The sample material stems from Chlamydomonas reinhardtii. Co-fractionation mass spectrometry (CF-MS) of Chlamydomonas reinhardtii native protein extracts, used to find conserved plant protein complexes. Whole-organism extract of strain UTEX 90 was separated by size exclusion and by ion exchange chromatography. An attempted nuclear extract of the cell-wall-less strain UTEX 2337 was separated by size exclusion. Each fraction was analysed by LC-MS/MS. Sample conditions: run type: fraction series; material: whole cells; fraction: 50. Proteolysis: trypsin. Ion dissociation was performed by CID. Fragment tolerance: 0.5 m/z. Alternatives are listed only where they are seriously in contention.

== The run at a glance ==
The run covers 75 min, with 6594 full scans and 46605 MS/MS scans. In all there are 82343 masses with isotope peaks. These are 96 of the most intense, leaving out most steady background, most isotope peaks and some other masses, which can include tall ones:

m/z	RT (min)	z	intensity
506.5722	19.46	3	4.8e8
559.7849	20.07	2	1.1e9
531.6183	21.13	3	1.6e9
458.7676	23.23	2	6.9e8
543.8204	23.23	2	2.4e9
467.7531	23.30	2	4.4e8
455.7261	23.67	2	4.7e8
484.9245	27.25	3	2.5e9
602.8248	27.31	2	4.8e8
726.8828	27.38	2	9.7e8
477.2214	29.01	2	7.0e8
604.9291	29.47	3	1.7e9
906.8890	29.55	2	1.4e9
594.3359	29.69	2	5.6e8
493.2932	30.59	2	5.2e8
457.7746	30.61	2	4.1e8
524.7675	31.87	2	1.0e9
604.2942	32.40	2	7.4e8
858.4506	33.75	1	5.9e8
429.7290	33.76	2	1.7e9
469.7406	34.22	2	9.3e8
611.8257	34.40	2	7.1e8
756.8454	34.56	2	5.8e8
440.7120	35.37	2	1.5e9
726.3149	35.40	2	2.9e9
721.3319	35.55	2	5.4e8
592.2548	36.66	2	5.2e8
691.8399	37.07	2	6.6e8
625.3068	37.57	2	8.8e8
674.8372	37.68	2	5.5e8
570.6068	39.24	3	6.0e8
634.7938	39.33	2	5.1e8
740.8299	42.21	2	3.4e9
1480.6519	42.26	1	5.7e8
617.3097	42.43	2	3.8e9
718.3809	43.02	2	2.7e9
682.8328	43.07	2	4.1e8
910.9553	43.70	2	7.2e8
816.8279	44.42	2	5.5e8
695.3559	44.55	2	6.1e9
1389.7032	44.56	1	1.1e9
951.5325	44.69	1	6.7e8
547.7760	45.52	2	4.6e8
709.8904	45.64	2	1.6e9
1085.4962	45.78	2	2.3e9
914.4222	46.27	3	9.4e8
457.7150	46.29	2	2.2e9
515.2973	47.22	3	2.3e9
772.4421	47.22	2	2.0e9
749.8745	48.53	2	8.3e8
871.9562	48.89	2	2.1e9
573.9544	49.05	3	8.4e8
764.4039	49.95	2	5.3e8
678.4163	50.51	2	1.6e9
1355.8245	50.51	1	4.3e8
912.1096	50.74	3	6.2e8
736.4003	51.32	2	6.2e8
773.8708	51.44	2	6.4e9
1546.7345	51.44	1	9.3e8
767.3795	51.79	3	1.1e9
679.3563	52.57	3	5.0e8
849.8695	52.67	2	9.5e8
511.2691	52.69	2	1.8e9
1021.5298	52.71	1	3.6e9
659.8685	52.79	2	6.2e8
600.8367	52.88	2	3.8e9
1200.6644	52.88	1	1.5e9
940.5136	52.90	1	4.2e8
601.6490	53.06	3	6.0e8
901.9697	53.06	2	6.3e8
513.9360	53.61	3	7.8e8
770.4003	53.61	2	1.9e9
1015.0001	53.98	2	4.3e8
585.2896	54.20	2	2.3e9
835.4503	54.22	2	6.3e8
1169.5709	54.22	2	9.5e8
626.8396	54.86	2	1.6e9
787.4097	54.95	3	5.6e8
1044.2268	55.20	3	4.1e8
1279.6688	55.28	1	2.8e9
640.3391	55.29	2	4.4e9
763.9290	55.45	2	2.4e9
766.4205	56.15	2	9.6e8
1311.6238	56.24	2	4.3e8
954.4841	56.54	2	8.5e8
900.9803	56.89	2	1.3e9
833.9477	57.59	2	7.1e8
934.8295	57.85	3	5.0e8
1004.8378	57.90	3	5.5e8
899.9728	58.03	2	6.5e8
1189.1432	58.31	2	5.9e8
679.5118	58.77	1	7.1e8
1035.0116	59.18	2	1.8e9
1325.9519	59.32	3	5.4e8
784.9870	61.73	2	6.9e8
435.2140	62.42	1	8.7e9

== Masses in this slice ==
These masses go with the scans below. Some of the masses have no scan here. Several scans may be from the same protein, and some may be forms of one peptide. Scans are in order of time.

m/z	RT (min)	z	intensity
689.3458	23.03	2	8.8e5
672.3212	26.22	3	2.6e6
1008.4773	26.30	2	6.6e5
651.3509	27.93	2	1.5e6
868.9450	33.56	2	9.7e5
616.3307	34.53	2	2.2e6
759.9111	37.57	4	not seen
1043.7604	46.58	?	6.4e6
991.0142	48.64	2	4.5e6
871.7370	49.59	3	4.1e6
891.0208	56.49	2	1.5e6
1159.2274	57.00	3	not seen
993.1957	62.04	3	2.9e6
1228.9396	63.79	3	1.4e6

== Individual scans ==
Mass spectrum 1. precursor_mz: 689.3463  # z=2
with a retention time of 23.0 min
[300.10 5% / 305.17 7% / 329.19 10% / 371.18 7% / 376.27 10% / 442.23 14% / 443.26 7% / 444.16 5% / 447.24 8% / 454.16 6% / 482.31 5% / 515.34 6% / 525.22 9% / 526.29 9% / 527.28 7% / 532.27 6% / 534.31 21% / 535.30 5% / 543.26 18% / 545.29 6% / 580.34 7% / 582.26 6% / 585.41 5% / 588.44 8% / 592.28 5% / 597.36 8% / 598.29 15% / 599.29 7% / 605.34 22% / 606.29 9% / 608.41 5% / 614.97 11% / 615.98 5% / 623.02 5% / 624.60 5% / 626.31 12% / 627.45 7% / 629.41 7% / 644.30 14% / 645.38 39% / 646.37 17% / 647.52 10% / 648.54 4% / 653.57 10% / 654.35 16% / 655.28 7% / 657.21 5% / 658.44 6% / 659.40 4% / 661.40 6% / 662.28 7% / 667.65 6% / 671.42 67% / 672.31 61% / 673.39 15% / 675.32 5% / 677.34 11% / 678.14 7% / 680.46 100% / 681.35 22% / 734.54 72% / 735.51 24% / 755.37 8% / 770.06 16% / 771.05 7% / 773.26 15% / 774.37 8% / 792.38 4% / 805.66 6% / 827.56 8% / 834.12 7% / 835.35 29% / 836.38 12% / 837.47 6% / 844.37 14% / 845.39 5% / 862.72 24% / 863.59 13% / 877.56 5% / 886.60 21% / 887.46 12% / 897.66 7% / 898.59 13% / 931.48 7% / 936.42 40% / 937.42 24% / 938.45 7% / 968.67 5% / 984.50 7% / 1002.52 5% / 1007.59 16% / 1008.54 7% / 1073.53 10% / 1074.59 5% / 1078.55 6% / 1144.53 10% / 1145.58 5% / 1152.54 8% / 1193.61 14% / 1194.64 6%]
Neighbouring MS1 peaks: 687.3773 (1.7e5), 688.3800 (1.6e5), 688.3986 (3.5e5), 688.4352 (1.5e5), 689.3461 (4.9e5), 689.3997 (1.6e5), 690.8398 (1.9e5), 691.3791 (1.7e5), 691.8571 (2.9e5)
What it could be:
- AIDAATTEASAAASK (almost certain, 99%)
Assignments: 305.17 y3 +ASK; 376.27 y4 +A; 447.24 y5 +A; 534.31 y6 +S; 605.34 y7 +A; 734.54 y8 +E; 835.35 y9 +T; 936.42 y10 +T; 1007.59 y11 +A; 1078.55 y12 +A; 1193.61 y13 +D; 300.10 b3 +AID; 371.18 b4 +A; 442.23 b5 +A; 543.26 b6 +T; 644.30 b7 +T; 773.26 b8 +E; 844.37 b9 +A; 931.48 b10 +S; 1002.52 b11 +A; 1073.53 b12 +A; 1144.53 b13 +A; 525.22 b6-H2O; 626.31 b7-H2O; 755.37 b8-H2O; 984.50 b11-H2O; 515.34 a6; 680.46 parent-H2O++; 535.30 y6 isotope; 606.29 y7 isotope; 735.51 y8 isotope; 774.37 b8 isotope; 836.38 y9 isotope; 845.39 b9 isotope; 937.42 y10 isotope; 1008.54 y11 isotope; 1074.59 b12 isotope; 1145.58 b13 isotope; 1194.64 y13 isotope

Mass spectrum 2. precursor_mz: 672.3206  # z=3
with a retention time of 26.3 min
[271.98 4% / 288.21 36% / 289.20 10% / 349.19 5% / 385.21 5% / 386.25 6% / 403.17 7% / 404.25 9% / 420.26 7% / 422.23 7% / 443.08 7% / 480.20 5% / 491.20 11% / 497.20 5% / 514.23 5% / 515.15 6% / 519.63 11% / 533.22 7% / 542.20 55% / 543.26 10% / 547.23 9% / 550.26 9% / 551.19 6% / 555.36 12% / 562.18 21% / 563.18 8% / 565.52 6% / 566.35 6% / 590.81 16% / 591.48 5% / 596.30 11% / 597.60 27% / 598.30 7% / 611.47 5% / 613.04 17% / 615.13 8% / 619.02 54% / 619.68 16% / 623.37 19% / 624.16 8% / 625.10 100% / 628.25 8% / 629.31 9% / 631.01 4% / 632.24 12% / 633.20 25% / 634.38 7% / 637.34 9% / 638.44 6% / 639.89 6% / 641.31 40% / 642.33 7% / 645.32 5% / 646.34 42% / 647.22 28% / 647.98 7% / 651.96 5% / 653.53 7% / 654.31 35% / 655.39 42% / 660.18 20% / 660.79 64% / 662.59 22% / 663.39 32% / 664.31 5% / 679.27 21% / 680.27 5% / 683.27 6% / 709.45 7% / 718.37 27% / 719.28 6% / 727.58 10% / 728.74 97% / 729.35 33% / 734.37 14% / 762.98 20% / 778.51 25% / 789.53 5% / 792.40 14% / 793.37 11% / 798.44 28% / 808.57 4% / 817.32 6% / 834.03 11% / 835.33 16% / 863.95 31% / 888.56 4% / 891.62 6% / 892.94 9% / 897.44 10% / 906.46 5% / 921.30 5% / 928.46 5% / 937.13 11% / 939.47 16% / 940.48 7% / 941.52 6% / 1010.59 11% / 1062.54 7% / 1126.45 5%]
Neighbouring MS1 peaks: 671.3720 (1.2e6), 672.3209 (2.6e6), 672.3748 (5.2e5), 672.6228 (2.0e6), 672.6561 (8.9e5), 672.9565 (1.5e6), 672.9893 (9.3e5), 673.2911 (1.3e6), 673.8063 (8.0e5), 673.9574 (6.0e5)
What it could be:
- AAPAATADHTMAATTAAAADSK (almost certain, 99%)
Assignments: 349.19 y3 +DSK; 420.26 y4 +A; 491.20 y5 +A; 562.18 y6 +A; 633.20 y7 +A; 734.37 y8 +T; 835.33 y9 +T; 906.46 y10 +A; 937.13 y20++; 625.10 y20+++; 519.63 b11++; 590.81 b13++ +AA; 641.31 b14++ +T; 727.58 b16++ +TA; 762.98 b17++ +A; 798.44 b18++ +A; 834.03 b19++ +A; 891.62 b20++ +D; 632.24 b14-H2O++; 718.37 b16-H2O++; 563.18 y6 isotope; 634.38 y7 isotope

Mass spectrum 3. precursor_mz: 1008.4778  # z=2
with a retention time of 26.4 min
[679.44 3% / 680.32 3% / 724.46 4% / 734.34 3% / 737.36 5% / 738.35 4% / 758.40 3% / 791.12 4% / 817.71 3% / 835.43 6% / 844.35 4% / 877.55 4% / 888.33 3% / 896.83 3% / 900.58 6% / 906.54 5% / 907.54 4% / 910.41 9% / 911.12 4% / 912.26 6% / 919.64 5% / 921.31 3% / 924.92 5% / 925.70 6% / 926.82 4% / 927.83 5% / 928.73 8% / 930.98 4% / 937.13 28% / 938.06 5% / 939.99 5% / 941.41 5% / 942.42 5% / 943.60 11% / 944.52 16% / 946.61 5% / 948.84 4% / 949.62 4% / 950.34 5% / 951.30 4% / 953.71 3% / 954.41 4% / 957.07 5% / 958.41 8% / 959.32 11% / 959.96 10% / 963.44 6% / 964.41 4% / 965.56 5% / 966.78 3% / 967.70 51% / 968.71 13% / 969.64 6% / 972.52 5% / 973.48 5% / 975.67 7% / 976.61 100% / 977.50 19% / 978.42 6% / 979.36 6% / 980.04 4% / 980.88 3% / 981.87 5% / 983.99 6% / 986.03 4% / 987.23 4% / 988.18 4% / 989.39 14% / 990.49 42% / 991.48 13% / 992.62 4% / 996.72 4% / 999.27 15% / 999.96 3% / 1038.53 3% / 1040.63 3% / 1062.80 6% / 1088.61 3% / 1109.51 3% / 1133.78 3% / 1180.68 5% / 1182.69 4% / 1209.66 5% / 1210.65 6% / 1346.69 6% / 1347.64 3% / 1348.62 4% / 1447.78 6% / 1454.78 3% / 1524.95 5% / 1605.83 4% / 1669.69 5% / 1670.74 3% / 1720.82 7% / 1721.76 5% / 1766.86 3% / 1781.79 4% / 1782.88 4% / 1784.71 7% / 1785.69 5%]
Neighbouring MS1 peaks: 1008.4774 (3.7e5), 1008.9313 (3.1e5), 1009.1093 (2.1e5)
What it could be:
- AAPAATADHTMAATTAAAADSK as its M+1 isotope (almost certain, 99%)
Assignments: 734.34 y8; 835.43 y9 +T; 906.54 y10 +A; 1209.66 y13 +TMA; 1346.69 y14 +H; 937.13 y20++; 1038.53 b11; 1109.51 b12 +A; 1180.68 b13 +A; 1781.79 b20; 999.27 parent-H2O++; 1347.64 y14 isotope; 1782.88 b20 isotope

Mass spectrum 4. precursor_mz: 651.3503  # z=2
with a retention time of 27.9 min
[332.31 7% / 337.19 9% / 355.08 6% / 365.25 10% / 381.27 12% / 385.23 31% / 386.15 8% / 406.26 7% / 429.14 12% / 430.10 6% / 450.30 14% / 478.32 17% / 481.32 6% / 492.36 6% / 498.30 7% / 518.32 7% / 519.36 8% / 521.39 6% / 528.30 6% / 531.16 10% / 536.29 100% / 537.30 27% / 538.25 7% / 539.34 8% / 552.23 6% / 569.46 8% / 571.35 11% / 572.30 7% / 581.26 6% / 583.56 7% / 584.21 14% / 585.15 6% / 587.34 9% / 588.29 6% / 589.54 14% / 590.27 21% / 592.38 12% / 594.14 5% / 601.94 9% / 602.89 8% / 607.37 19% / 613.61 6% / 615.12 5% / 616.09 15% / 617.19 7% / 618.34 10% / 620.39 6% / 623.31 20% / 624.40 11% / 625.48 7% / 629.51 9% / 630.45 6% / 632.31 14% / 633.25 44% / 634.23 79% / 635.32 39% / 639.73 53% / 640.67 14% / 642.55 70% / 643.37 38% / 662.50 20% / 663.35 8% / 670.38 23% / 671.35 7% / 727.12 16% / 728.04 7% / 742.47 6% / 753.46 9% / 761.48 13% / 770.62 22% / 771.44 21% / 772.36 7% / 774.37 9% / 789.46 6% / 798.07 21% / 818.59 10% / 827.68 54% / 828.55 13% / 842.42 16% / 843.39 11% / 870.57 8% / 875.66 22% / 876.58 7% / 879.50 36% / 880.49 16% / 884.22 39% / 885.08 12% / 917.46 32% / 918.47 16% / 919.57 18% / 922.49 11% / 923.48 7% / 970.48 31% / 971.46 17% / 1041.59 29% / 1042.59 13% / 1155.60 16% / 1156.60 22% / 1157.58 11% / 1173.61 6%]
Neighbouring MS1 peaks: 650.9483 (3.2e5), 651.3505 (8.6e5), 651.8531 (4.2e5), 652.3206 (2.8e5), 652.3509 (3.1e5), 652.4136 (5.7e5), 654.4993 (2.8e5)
What it could be:
- RLDWVTAQANK (almost certain, 99%)
Assignments: 332.31 y3 +ANK; 531.16 y5 +AQ; 632.31 y6 +T; 917.46 y8 +WV; 385.23 b3 +RLD; 571.35 b4 +W; 670.38 b5 +V; 842.42 b7 +TA; 970.48 b8 +Q; 1041.59 b9 +A; 1155.60 b10 +N; 753.46 b6-H2O; 642.55 parent-H2O++; 386.15 b3 isotope; 671.35 b5 isotope; 843.39 b7 isotope; 918.47 y8 isotope; 971.46 b8 isotope; 1042.59 b9 isotope

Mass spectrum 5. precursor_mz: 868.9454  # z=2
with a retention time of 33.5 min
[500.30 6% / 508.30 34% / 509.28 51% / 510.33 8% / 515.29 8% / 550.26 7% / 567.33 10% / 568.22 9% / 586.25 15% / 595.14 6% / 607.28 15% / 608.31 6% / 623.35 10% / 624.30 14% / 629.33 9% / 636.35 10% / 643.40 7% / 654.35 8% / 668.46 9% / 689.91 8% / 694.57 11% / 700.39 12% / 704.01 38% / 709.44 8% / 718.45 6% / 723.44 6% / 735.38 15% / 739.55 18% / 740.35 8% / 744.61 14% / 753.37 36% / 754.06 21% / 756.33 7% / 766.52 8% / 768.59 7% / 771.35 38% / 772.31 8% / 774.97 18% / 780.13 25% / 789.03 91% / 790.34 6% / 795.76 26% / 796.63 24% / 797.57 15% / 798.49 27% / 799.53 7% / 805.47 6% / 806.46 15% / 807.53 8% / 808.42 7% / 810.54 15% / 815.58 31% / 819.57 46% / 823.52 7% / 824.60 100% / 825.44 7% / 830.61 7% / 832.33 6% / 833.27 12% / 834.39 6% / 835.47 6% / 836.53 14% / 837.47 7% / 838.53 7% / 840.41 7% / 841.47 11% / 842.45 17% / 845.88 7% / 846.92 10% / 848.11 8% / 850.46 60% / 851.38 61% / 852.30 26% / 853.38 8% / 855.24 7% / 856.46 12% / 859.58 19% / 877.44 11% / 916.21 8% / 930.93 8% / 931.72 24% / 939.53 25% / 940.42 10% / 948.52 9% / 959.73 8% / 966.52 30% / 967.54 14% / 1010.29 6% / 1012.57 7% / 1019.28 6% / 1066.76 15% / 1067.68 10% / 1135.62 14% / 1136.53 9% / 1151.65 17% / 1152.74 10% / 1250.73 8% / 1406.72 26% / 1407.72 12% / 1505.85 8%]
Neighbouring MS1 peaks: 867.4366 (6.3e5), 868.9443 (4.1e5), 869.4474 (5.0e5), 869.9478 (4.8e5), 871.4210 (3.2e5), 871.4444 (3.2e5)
What it could be:
- AAEGDAAGKPAPVDGVVAAA (almost certain, 99%)
Assignments: 798.49 y9; 966.52 y11 +PA; 1151.65 y13 +GK; 515.29 b6; 586.25 b7 +A; 643.40 b8 +G; 771.35 b9 +K; 939.53 b11 +PA; 1135.62 b13 +PV; 1250.73 b14 +D; 1406.72 b16 +GV; 704.01 b16++; 1505.85 b17 +V; 948.52 y11-H2O; 850.46 b10-H2O; 851.38 b10-NH3; 840.41 a10; 753.37 b9-H2O or b17++; 789.03 b18++ or y18-H2O++; 824.60 b19++ or y19-H2O++; 772.31 b9 isotope; 799.53 y9 isotope; 852.30 b10-NH3 isotope; 940.42 b11 isotope; 967.54 y11 isotope; 1136.53 b13 isotope; 1152.74 y13 isotope; 1407.72 b16 isotope

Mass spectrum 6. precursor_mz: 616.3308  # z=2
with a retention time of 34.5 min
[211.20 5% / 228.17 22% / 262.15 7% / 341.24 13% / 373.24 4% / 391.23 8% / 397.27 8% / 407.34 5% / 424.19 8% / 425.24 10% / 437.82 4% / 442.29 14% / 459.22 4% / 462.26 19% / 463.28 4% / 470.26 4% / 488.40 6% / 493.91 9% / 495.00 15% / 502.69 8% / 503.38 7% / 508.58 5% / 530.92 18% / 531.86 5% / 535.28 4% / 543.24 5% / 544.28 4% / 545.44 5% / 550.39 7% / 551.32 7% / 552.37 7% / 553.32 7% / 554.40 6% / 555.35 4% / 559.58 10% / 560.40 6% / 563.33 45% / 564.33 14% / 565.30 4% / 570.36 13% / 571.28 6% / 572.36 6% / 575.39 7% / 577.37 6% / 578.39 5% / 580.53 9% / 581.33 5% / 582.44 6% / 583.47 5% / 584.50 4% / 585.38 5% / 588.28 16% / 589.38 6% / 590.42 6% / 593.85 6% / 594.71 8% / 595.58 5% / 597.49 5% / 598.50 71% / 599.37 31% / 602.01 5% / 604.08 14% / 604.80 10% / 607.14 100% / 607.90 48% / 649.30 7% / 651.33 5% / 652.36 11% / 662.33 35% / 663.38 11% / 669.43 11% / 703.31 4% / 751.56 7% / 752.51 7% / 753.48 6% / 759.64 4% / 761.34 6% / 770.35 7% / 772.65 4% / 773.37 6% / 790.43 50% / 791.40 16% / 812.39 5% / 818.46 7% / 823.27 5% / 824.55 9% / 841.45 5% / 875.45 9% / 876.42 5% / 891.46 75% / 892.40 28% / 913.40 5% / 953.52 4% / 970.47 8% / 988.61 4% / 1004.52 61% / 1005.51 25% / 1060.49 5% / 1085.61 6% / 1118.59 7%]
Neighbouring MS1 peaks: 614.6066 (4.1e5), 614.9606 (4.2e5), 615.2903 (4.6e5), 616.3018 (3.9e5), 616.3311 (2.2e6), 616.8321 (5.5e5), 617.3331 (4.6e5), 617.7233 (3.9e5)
What it could be:
- LNLTQVTAEDK (almost certain, 99%)
Assignments: 262.15 y2 +DK; 391.23 y3 +E; 462.26 y4 +A; 563.33 y5 +T; 662.33 y6 +V; 790.43 y7 +Q; 891.46 y8 +T; 1004.52 y9 +L; 1118.59 y10 +N; 228.17 b2 +LN; 341.24 b3 +L; 442.29 b4 +T; 570.36 b5 +Q; 669.43 b6 +V; 841.45 b8 +TA; 970.47 b9 +E; 1085.61 b10 +D; 373.24 y3-H2O; 773.37 y7-NH3; 493.91 y9-H2O++; 211.20 b2-NH3; 424.19 b4-H2O; 425.24 b4-NH3; 552.37 b5-H2O; 553.32 b5-NH3; 651.33 b6-H2O; 652.36 b6-NH3; 824.55 b8-NH3; 953.52 b9-NH3; 607.14 parent-H2O++; 463.28 y4 isotope; 564.33 y5 isotope; 571.28 b5 isotope; 663.38 y6 isotope; 791.40 y7 isotope; 892.40 y8 isotope; 1005.51 y9 isotope

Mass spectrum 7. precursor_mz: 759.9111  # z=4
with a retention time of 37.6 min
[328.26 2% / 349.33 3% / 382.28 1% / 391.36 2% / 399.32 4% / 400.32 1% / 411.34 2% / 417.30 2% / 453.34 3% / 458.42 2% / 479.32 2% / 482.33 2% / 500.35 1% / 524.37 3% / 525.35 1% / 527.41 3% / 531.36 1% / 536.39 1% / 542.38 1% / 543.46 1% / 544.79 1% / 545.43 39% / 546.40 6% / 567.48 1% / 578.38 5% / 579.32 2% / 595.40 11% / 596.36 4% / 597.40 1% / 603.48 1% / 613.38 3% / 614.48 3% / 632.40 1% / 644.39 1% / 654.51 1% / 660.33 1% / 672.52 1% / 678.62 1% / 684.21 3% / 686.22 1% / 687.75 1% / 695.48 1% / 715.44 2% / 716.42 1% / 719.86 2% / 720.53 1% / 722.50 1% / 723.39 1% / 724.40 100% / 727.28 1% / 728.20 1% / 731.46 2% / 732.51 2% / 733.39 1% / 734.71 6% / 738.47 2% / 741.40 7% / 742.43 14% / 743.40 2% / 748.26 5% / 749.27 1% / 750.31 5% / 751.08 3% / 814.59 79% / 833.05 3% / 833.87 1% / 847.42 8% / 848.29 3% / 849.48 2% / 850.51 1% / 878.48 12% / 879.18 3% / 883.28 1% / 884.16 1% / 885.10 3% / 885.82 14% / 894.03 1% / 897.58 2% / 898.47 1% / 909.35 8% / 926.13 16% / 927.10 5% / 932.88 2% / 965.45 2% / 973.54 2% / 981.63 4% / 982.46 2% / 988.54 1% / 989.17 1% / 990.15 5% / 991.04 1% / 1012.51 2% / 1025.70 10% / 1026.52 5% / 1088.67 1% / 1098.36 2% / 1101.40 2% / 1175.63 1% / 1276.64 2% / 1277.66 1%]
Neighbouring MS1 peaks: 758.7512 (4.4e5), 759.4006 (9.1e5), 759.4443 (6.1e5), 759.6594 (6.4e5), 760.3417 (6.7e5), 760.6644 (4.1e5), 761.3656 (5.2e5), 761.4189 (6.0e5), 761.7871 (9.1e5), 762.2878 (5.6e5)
What it could be: not identified

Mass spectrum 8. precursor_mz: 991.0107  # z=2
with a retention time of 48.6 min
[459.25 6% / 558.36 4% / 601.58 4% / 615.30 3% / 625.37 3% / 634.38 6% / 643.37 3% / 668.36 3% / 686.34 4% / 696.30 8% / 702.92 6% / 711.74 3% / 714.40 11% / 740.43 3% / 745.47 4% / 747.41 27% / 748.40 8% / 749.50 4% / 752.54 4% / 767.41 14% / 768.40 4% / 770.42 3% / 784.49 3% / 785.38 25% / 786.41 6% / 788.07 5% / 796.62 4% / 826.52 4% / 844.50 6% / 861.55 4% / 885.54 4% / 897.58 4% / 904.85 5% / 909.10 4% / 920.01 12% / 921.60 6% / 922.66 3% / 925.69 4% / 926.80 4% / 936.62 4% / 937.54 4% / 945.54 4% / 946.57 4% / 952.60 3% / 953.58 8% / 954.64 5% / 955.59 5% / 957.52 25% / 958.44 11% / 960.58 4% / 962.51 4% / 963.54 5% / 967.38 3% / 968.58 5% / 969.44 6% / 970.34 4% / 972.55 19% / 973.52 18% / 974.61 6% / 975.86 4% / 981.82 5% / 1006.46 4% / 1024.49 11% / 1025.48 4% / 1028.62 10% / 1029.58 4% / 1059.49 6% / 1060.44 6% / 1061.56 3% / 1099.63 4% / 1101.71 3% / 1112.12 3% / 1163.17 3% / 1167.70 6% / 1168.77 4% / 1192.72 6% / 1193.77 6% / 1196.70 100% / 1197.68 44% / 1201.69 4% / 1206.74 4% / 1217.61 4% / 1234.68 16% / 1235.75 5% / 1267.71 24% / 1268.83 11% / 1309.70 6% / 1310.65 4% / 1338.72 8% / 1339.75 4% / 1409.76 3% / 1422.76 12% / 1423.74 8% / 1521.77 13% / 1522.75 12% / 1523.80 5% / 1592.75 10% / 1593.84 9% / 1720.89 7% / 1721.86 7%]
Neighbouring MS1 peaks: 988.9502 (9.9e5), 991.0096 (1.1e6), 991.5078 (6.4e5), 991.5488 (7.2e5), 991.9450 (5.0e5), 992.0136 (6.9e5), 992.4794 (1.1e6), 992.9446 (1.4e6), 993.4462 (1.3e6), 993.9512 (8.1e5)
What it could be:
- AAVGSADAAAPAAPIPFGVGDR (highly likely, 90%)
Assignments: 747.41 y7; 957.52 y9 +PI; 1028.62 y10 +A; 1099.63 y11 +A; 1196.70 y12 +P; 1267.71 y13 +A; 634.38 y13++; 1338.72 y14 +A; 1409.76 y15 +A; 920.01 y20++; 643.37 b8; 714.40 b9 +A; 785.38 b10 +A; 953.58 b12 +PA; 1024.49 b13 +A; 1234.68 b15 +PI; 625.37 b8-H2O; 696.30 b9-H2O; 767.41 b10-H2O; 1006.46 b13-H2O; 615.30 a8; 686.34 a9; 748.40 y7 isotope; 786.41 b10 isotope; 954.64 b12 isotope; 958.44 y9 isotope; 1025.48 b13 isotope; 1029.58 y10 isotope; 1197.68 y12 isotope; 1235.75 b15 isotope; 1268.83 y13 isotope; 1339.75 y14 isotope

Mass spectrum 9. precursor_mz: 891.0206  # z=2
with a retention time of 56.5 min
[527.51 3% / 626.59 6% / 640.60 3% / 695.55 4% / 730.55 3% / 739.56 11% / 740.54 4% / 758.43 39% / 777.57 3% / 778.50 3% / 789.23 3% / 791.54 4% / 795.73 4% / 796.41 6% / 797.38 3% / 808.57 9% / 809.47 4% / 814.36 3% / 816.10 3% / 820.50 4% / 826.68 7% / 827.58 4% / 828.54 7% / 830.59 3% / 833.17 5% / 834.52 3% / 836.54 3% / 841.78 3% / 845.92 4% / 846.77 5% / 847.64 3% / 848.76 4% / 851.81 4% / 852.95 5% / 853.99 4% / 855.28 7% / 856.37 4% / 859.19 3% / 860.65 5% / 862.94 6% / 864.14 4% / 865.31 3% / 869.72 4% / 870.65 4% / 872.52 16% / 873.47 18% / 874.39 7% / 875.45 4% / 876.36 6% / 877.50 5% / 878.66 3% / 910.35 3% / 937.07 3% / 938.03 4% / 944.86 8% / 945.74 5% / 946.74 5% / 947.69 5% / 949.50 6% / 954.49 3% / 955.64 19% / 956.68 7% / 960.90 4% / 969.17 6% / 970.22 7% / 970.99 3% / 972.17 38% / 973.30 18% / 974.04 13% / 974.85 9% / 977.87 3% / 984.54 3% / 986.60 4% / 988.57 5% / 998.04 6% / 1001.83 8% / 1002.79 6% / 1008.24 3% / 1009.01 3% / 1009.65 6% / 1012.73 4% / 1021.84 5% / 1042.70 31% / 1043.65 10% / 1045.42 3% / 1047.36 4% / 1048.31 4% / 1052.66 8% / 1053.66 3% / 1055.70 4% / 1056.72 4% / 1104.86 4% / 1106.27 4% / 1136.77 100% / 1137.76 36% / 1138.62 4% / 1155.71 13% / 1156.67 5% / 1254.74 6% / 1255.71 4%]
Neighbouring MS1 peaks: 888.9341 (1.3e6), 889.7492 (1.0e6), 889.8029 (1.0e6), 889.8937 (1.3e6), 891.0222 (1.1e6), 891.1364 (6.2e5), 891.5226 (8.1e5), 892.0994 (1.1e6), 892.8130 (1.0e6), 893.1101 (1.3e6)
What it could be:
- VSQVLVLSPWQGLGLGK (highly likely, 90%)
Assignments: 955.64 y9; 1042.70 y10 +S; 1155.71 y11 +L; 739.56 b7; 826.68 b8 +S; 808.57 b8-H2O; 740.54 b7 isotope; 827.58 b8 isotope; 956.68 y9 isotope; 1043.65 y10 isotope; 1156.67 y11 isotope

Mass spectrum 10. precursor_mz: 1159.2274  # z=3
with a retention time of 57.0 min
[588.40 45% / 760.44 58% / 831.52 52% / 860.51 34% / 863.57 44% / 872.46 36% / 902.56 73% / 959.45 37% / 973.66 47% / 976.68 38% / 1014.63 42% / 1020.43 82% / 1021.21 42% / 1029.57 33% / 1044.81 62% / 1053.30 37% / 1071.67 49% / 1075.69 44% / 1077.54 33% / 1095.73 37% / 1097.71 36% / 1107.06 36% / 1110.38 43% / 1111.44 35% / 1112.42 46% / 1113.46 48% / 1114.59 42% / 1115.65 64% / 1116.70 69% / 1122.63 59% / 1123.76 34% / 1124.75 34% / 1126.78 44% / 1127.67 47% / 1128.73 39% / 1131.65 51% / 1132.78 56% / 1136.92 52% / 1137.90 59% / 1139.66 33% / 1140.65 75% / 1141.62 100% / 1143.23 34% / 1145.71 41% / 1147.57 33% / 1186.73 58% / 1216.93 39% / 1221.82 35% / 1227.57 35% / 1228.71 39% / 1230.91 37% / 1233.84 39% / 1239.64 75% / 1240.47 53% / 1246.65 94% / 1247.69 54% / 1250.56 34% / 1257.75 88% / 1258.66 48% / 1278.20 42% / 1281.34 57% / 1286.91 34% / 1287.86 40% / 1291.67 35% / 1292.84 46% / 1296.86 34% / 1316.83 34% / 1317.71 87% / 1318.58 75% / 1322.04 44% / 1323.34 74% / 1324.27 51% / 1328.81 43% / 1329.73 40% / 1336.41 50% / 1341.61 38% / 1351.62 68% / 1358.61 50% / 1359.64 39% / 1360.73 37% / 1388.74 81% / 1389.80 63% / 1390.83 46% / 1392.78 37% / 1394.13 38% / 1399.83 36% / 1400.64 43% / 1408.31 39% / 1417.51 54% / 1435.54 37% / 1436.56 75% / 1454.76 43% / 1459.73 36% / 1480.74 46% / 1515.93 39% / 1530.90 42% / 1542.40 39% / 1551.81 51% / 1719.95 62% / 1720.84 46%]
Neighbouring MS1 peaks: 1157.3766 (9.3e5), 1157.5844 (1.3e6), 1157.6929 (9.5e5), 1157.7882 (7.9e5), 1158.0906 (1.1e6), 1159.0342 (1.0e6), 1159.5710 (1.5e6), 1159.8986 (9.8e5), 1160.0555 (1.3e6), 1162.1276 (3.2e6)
What it could be:
- AATAAAADTQAATAAAADSMAAAAAAADTQAATAAAADIK (highly likely, 90%)
Assignments: 588.40 y6; 760.44 y8 +TA; 831.52 y9 +A; 902.56 y10 +A; 1131.65 y12 +TQ; 1246.65 y13 +D; 1317.71 y14 +A; 1388.74 y15 +A; 1459.73 y16 +A; 1530.90 y17 +A; 1110.38 y25++; 1145.71 y26++ +A; 1417.51 y32++; 1014.63 b12; 1257.75 b15 +TAA; 1399.83 b17 +AA; 973.66 b23++; 1044.81 b25++ +AA; 1287.86 b30++; 1323.34 b31++ +A; 1358.61 b32++ +A; 1515.93 b36++; 872.46 b10 or y20++; 1115.65 b27++ or b13; 1247.69 y13 isotope; 1258.66 b15 isotope; 1318.58 y14 isotope; 1389.80 y15 isotope

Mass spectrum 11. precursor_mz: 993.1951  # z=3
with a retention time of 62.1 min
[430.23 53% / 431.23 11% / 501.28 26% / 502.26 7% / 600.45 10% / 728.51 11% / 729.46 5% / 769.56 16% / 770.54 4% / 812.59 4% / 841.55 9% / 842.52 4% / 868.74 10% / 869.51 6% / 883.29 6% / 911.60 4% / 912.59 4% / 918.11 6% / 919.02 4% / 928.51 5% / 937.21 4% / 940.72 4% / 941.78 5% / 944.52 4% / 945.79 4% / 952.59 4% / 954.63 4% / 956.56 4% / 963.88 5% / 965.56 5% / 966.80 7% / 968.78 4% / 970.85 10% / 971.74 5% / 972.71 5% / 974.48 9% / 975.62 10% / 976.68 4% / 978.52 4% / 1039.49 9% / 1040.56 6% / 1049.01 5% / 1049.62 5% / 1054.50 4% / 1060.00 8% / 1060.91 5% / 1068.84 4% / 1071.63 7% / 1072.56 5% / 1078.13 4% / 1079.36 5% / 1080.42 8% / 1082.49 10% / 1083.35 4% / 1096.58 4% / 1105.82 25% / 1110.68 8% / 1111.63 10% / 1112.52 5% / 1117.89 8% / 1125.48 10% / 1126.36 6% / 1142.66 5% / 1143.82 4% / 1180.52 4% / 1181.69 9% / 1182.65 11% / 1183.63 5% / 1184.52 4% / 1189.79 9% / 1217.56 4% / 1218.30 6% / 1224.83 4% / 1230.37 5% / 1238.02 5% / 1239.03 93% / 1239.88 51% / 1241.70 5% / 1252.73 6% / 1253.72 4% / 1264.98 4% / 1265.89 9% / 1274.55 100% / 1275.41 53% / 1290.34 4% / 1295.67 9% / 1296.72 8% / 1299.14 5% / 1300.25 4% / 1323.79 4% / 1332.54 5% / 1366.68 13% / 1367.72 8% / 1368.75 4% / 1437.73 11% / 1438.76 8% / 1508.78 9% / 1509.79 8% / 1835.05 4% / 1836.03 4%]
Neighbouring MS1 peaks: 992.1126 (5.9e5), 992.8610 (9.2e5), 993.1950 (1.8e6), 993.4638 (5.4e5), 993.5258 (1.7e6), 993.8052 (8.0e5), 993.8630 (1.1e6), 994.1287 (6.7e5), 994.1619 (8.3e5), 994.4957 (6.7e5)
What it could be:
- EALPVDTDAAQALAAAQVVATELQVAPASR as its M+1 isotope (highly likely, 95%)
Assignments: 430.23 y4; 501.28 y5 +A; 600.45 y6 +V; 728.51 y7 +Q; 970.85 y9 +EL; 1071.63 y10 +T; 1142.66 y11 +A; 1241.70 y12 +V; 1332.54 y27++; 912.59 b9; 1111.63 b11 +AQ; 1182.65 b12 +A; 1295.67 b13 +L; 1366.68 b14 +A; 1437.73 b15 +A; 1508.78 b16 +A; 868.74 b18++ +QV; 1835.05 b19 +V; 918.11 b19++; 1125.48 b23++; 1239.03 b25++ +QV; 1274.55 b26++ +A; 952.59 y9-H2O; 965.56 b10-H2O; 841.55 y8 or b8; 431.23 y4 isotope; 502.26 y5 isotope; 729.46 y7 isotope; 971.74 y9 isotope; 1072.56 y10 isotope; 1112.52 b11 isotope; 1143.82 y11 isotope; 1183.63 b12 isotope; 1296.72 b13 isotope; 1367.72 b14 isotope; 1438.76 b15 isotope; 1509.79 b16 isotope; 1836.03 b19 isotope

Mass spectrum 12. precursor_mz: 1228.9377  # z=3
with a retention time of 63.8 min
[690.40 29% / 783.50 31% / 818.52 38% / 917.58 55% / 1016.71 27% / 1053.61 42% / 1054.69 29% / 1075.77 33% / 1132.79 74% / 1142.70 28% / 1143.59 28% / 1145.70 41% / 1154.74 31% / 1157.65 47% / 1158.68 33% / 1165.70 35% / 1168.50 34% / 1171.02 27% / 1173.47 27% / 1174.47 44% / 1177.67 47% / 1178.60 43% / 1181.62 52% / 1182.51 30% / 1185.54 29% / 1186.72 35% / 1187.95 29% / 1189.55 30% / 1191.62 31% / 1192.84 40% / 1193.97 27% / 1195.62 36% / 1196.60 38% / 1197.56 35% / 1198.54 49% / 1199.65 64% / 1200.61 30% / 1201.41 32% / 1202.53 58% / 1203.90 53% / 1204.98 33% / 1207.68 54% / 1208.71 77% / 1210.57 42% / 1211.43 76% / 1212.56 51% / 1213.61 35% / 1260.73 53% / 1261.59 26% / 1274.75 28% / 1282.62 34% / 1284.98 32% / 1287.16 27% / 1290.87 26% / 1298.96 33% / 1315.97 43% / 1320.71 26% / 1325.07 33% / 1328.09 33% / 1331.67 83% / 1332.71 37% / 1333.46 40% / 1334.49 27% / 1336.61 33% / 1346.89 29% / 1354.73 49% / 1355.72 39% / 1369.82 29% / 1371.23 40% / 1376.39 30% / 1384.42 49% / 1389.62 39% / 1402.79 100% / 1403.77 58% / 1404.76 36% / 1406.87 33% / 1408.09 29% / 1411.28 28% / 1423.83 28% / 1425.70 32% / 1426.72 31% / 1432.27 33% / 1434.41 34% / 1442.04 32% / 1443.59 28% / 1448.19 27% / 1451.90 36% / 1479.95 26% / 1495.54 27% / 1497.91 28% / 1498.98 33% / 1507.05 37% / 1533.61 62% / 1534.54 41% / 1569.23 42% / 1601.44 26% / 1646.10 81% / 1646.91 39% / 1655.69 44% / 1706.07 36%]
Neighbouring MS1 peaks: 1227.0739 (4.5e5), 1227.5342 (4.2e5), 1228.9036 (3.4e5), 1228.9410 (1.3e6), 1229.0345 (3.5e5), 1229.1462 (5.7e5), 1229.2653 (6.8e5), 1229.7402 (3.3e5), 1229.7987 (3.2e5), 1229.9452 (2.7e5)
What it could be:
- GEQAVQAVQAATAEADDAAQAATLAADEVVQAATATAGK as its M+1 isotope (more likely than not, 80%)
- GEQAVQAVQAATAEADDAAQ(+0.98)AATLAADEVVQAATATAGK (less likely, 5%)
A deamidated peptide is hard to tell from a heavier isotope of the unmodified one.
Assignments (first sequence): 690.40 y8; 818.52 y9 +Q; 917.58 y10 +V; 1016.71 y11 +V; 1145.70 y12 +E; 1260.73 y13 +D; 1331.67 y14 +A; 1402.79 y15 +A; 1165.70 y25++; 783.50 b8; 1053.61 b11 +QAA; 1154.74 b12 +T; 1354.73 b14 +AE; 1425.70 b15 +A; 1384.42 b29++; 1533.61 b32++ +VQA; 1497.91 b31++ or y16-H2O; 1054.69 b11 isotope; 1261.59 y13 isotope; 1332.71 y14 isotope; 1355.72 b14 isotope; 1403.77 y15 isotope; 1426.72 b15 isotope

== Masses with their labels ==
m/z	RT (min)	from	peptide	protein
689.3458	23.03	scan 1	AIDAATTEASAAASK	Uncharacterized protein (A0A2K3DVC5)
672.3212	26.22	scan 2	AAPAATADHTMAATTAAAADSK	Uncharacterized protein (A0A2K3DVC5)
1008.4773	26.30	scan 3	AAPAATADHTMAATTAAAADSK as its M+1 isotope	Uncharacterized protein (A0A2K3DVC5)
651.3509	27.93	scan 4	RLDWVTAQANK	histone acetyltransferase (A0A2K3DY38)
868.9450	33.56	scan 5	AAEGDAAGKPAPVDGVVAAA	Uncharacterized protein (A0A2K3DVC5)
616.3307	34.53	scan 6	LNLTQVTAEDK	histone acetyltransferase (A0A2K3DY38)
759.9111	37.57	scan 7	unlabelled	-
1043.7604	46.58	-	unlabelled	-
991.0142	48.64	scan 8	AAVGSADAAAPAAPIPFGVGDR	Uncharacterized protein (A0A2K3DVC5)
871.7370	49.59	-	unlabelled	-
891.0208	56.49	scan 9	VSQVLVLSPWQGLGLGK	histone acetyltransferase (A0A2K3DY38)
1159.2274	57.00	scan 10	AATAAAADTQAATAAAADSMAAAAAAADTQAATAAAADIK	Uncharacterized protein (A0A2K3DVC5)
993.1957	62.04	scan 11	EALPVDTDAAQALAAAQVVATELQVAPASR as its M+1 isotope	Uncharacterized protein (A0A2K3DVC5)
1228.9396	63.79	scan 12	GEQAVQAVQAATAEADDAAQAATLAADEVVQAATATAGK as its M+1 isotope (uncertain)	Uncharacterized protein (A0A2K3DVC5)

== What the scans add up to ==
- Scans 1, 2, 3, 5, 8, 10, 11 and 12: 7 peptides of Uncharacterized protein (CHLRE_03g145647v5, A0A2K3DVC5). These scans cover residues 511-532, 667-706, 744-773, 1164-1202, 2511-2532, 2609-2628 and 2681-2695 of its 2804 residues.
- Scans 4, 6 and 9: 3 peptides of histone acetyltransferase (CHLRE_03g186500v5, A0A2K3DY38). These scans cover residues 355-371, 412-422 and 729-739 of its 836 residues.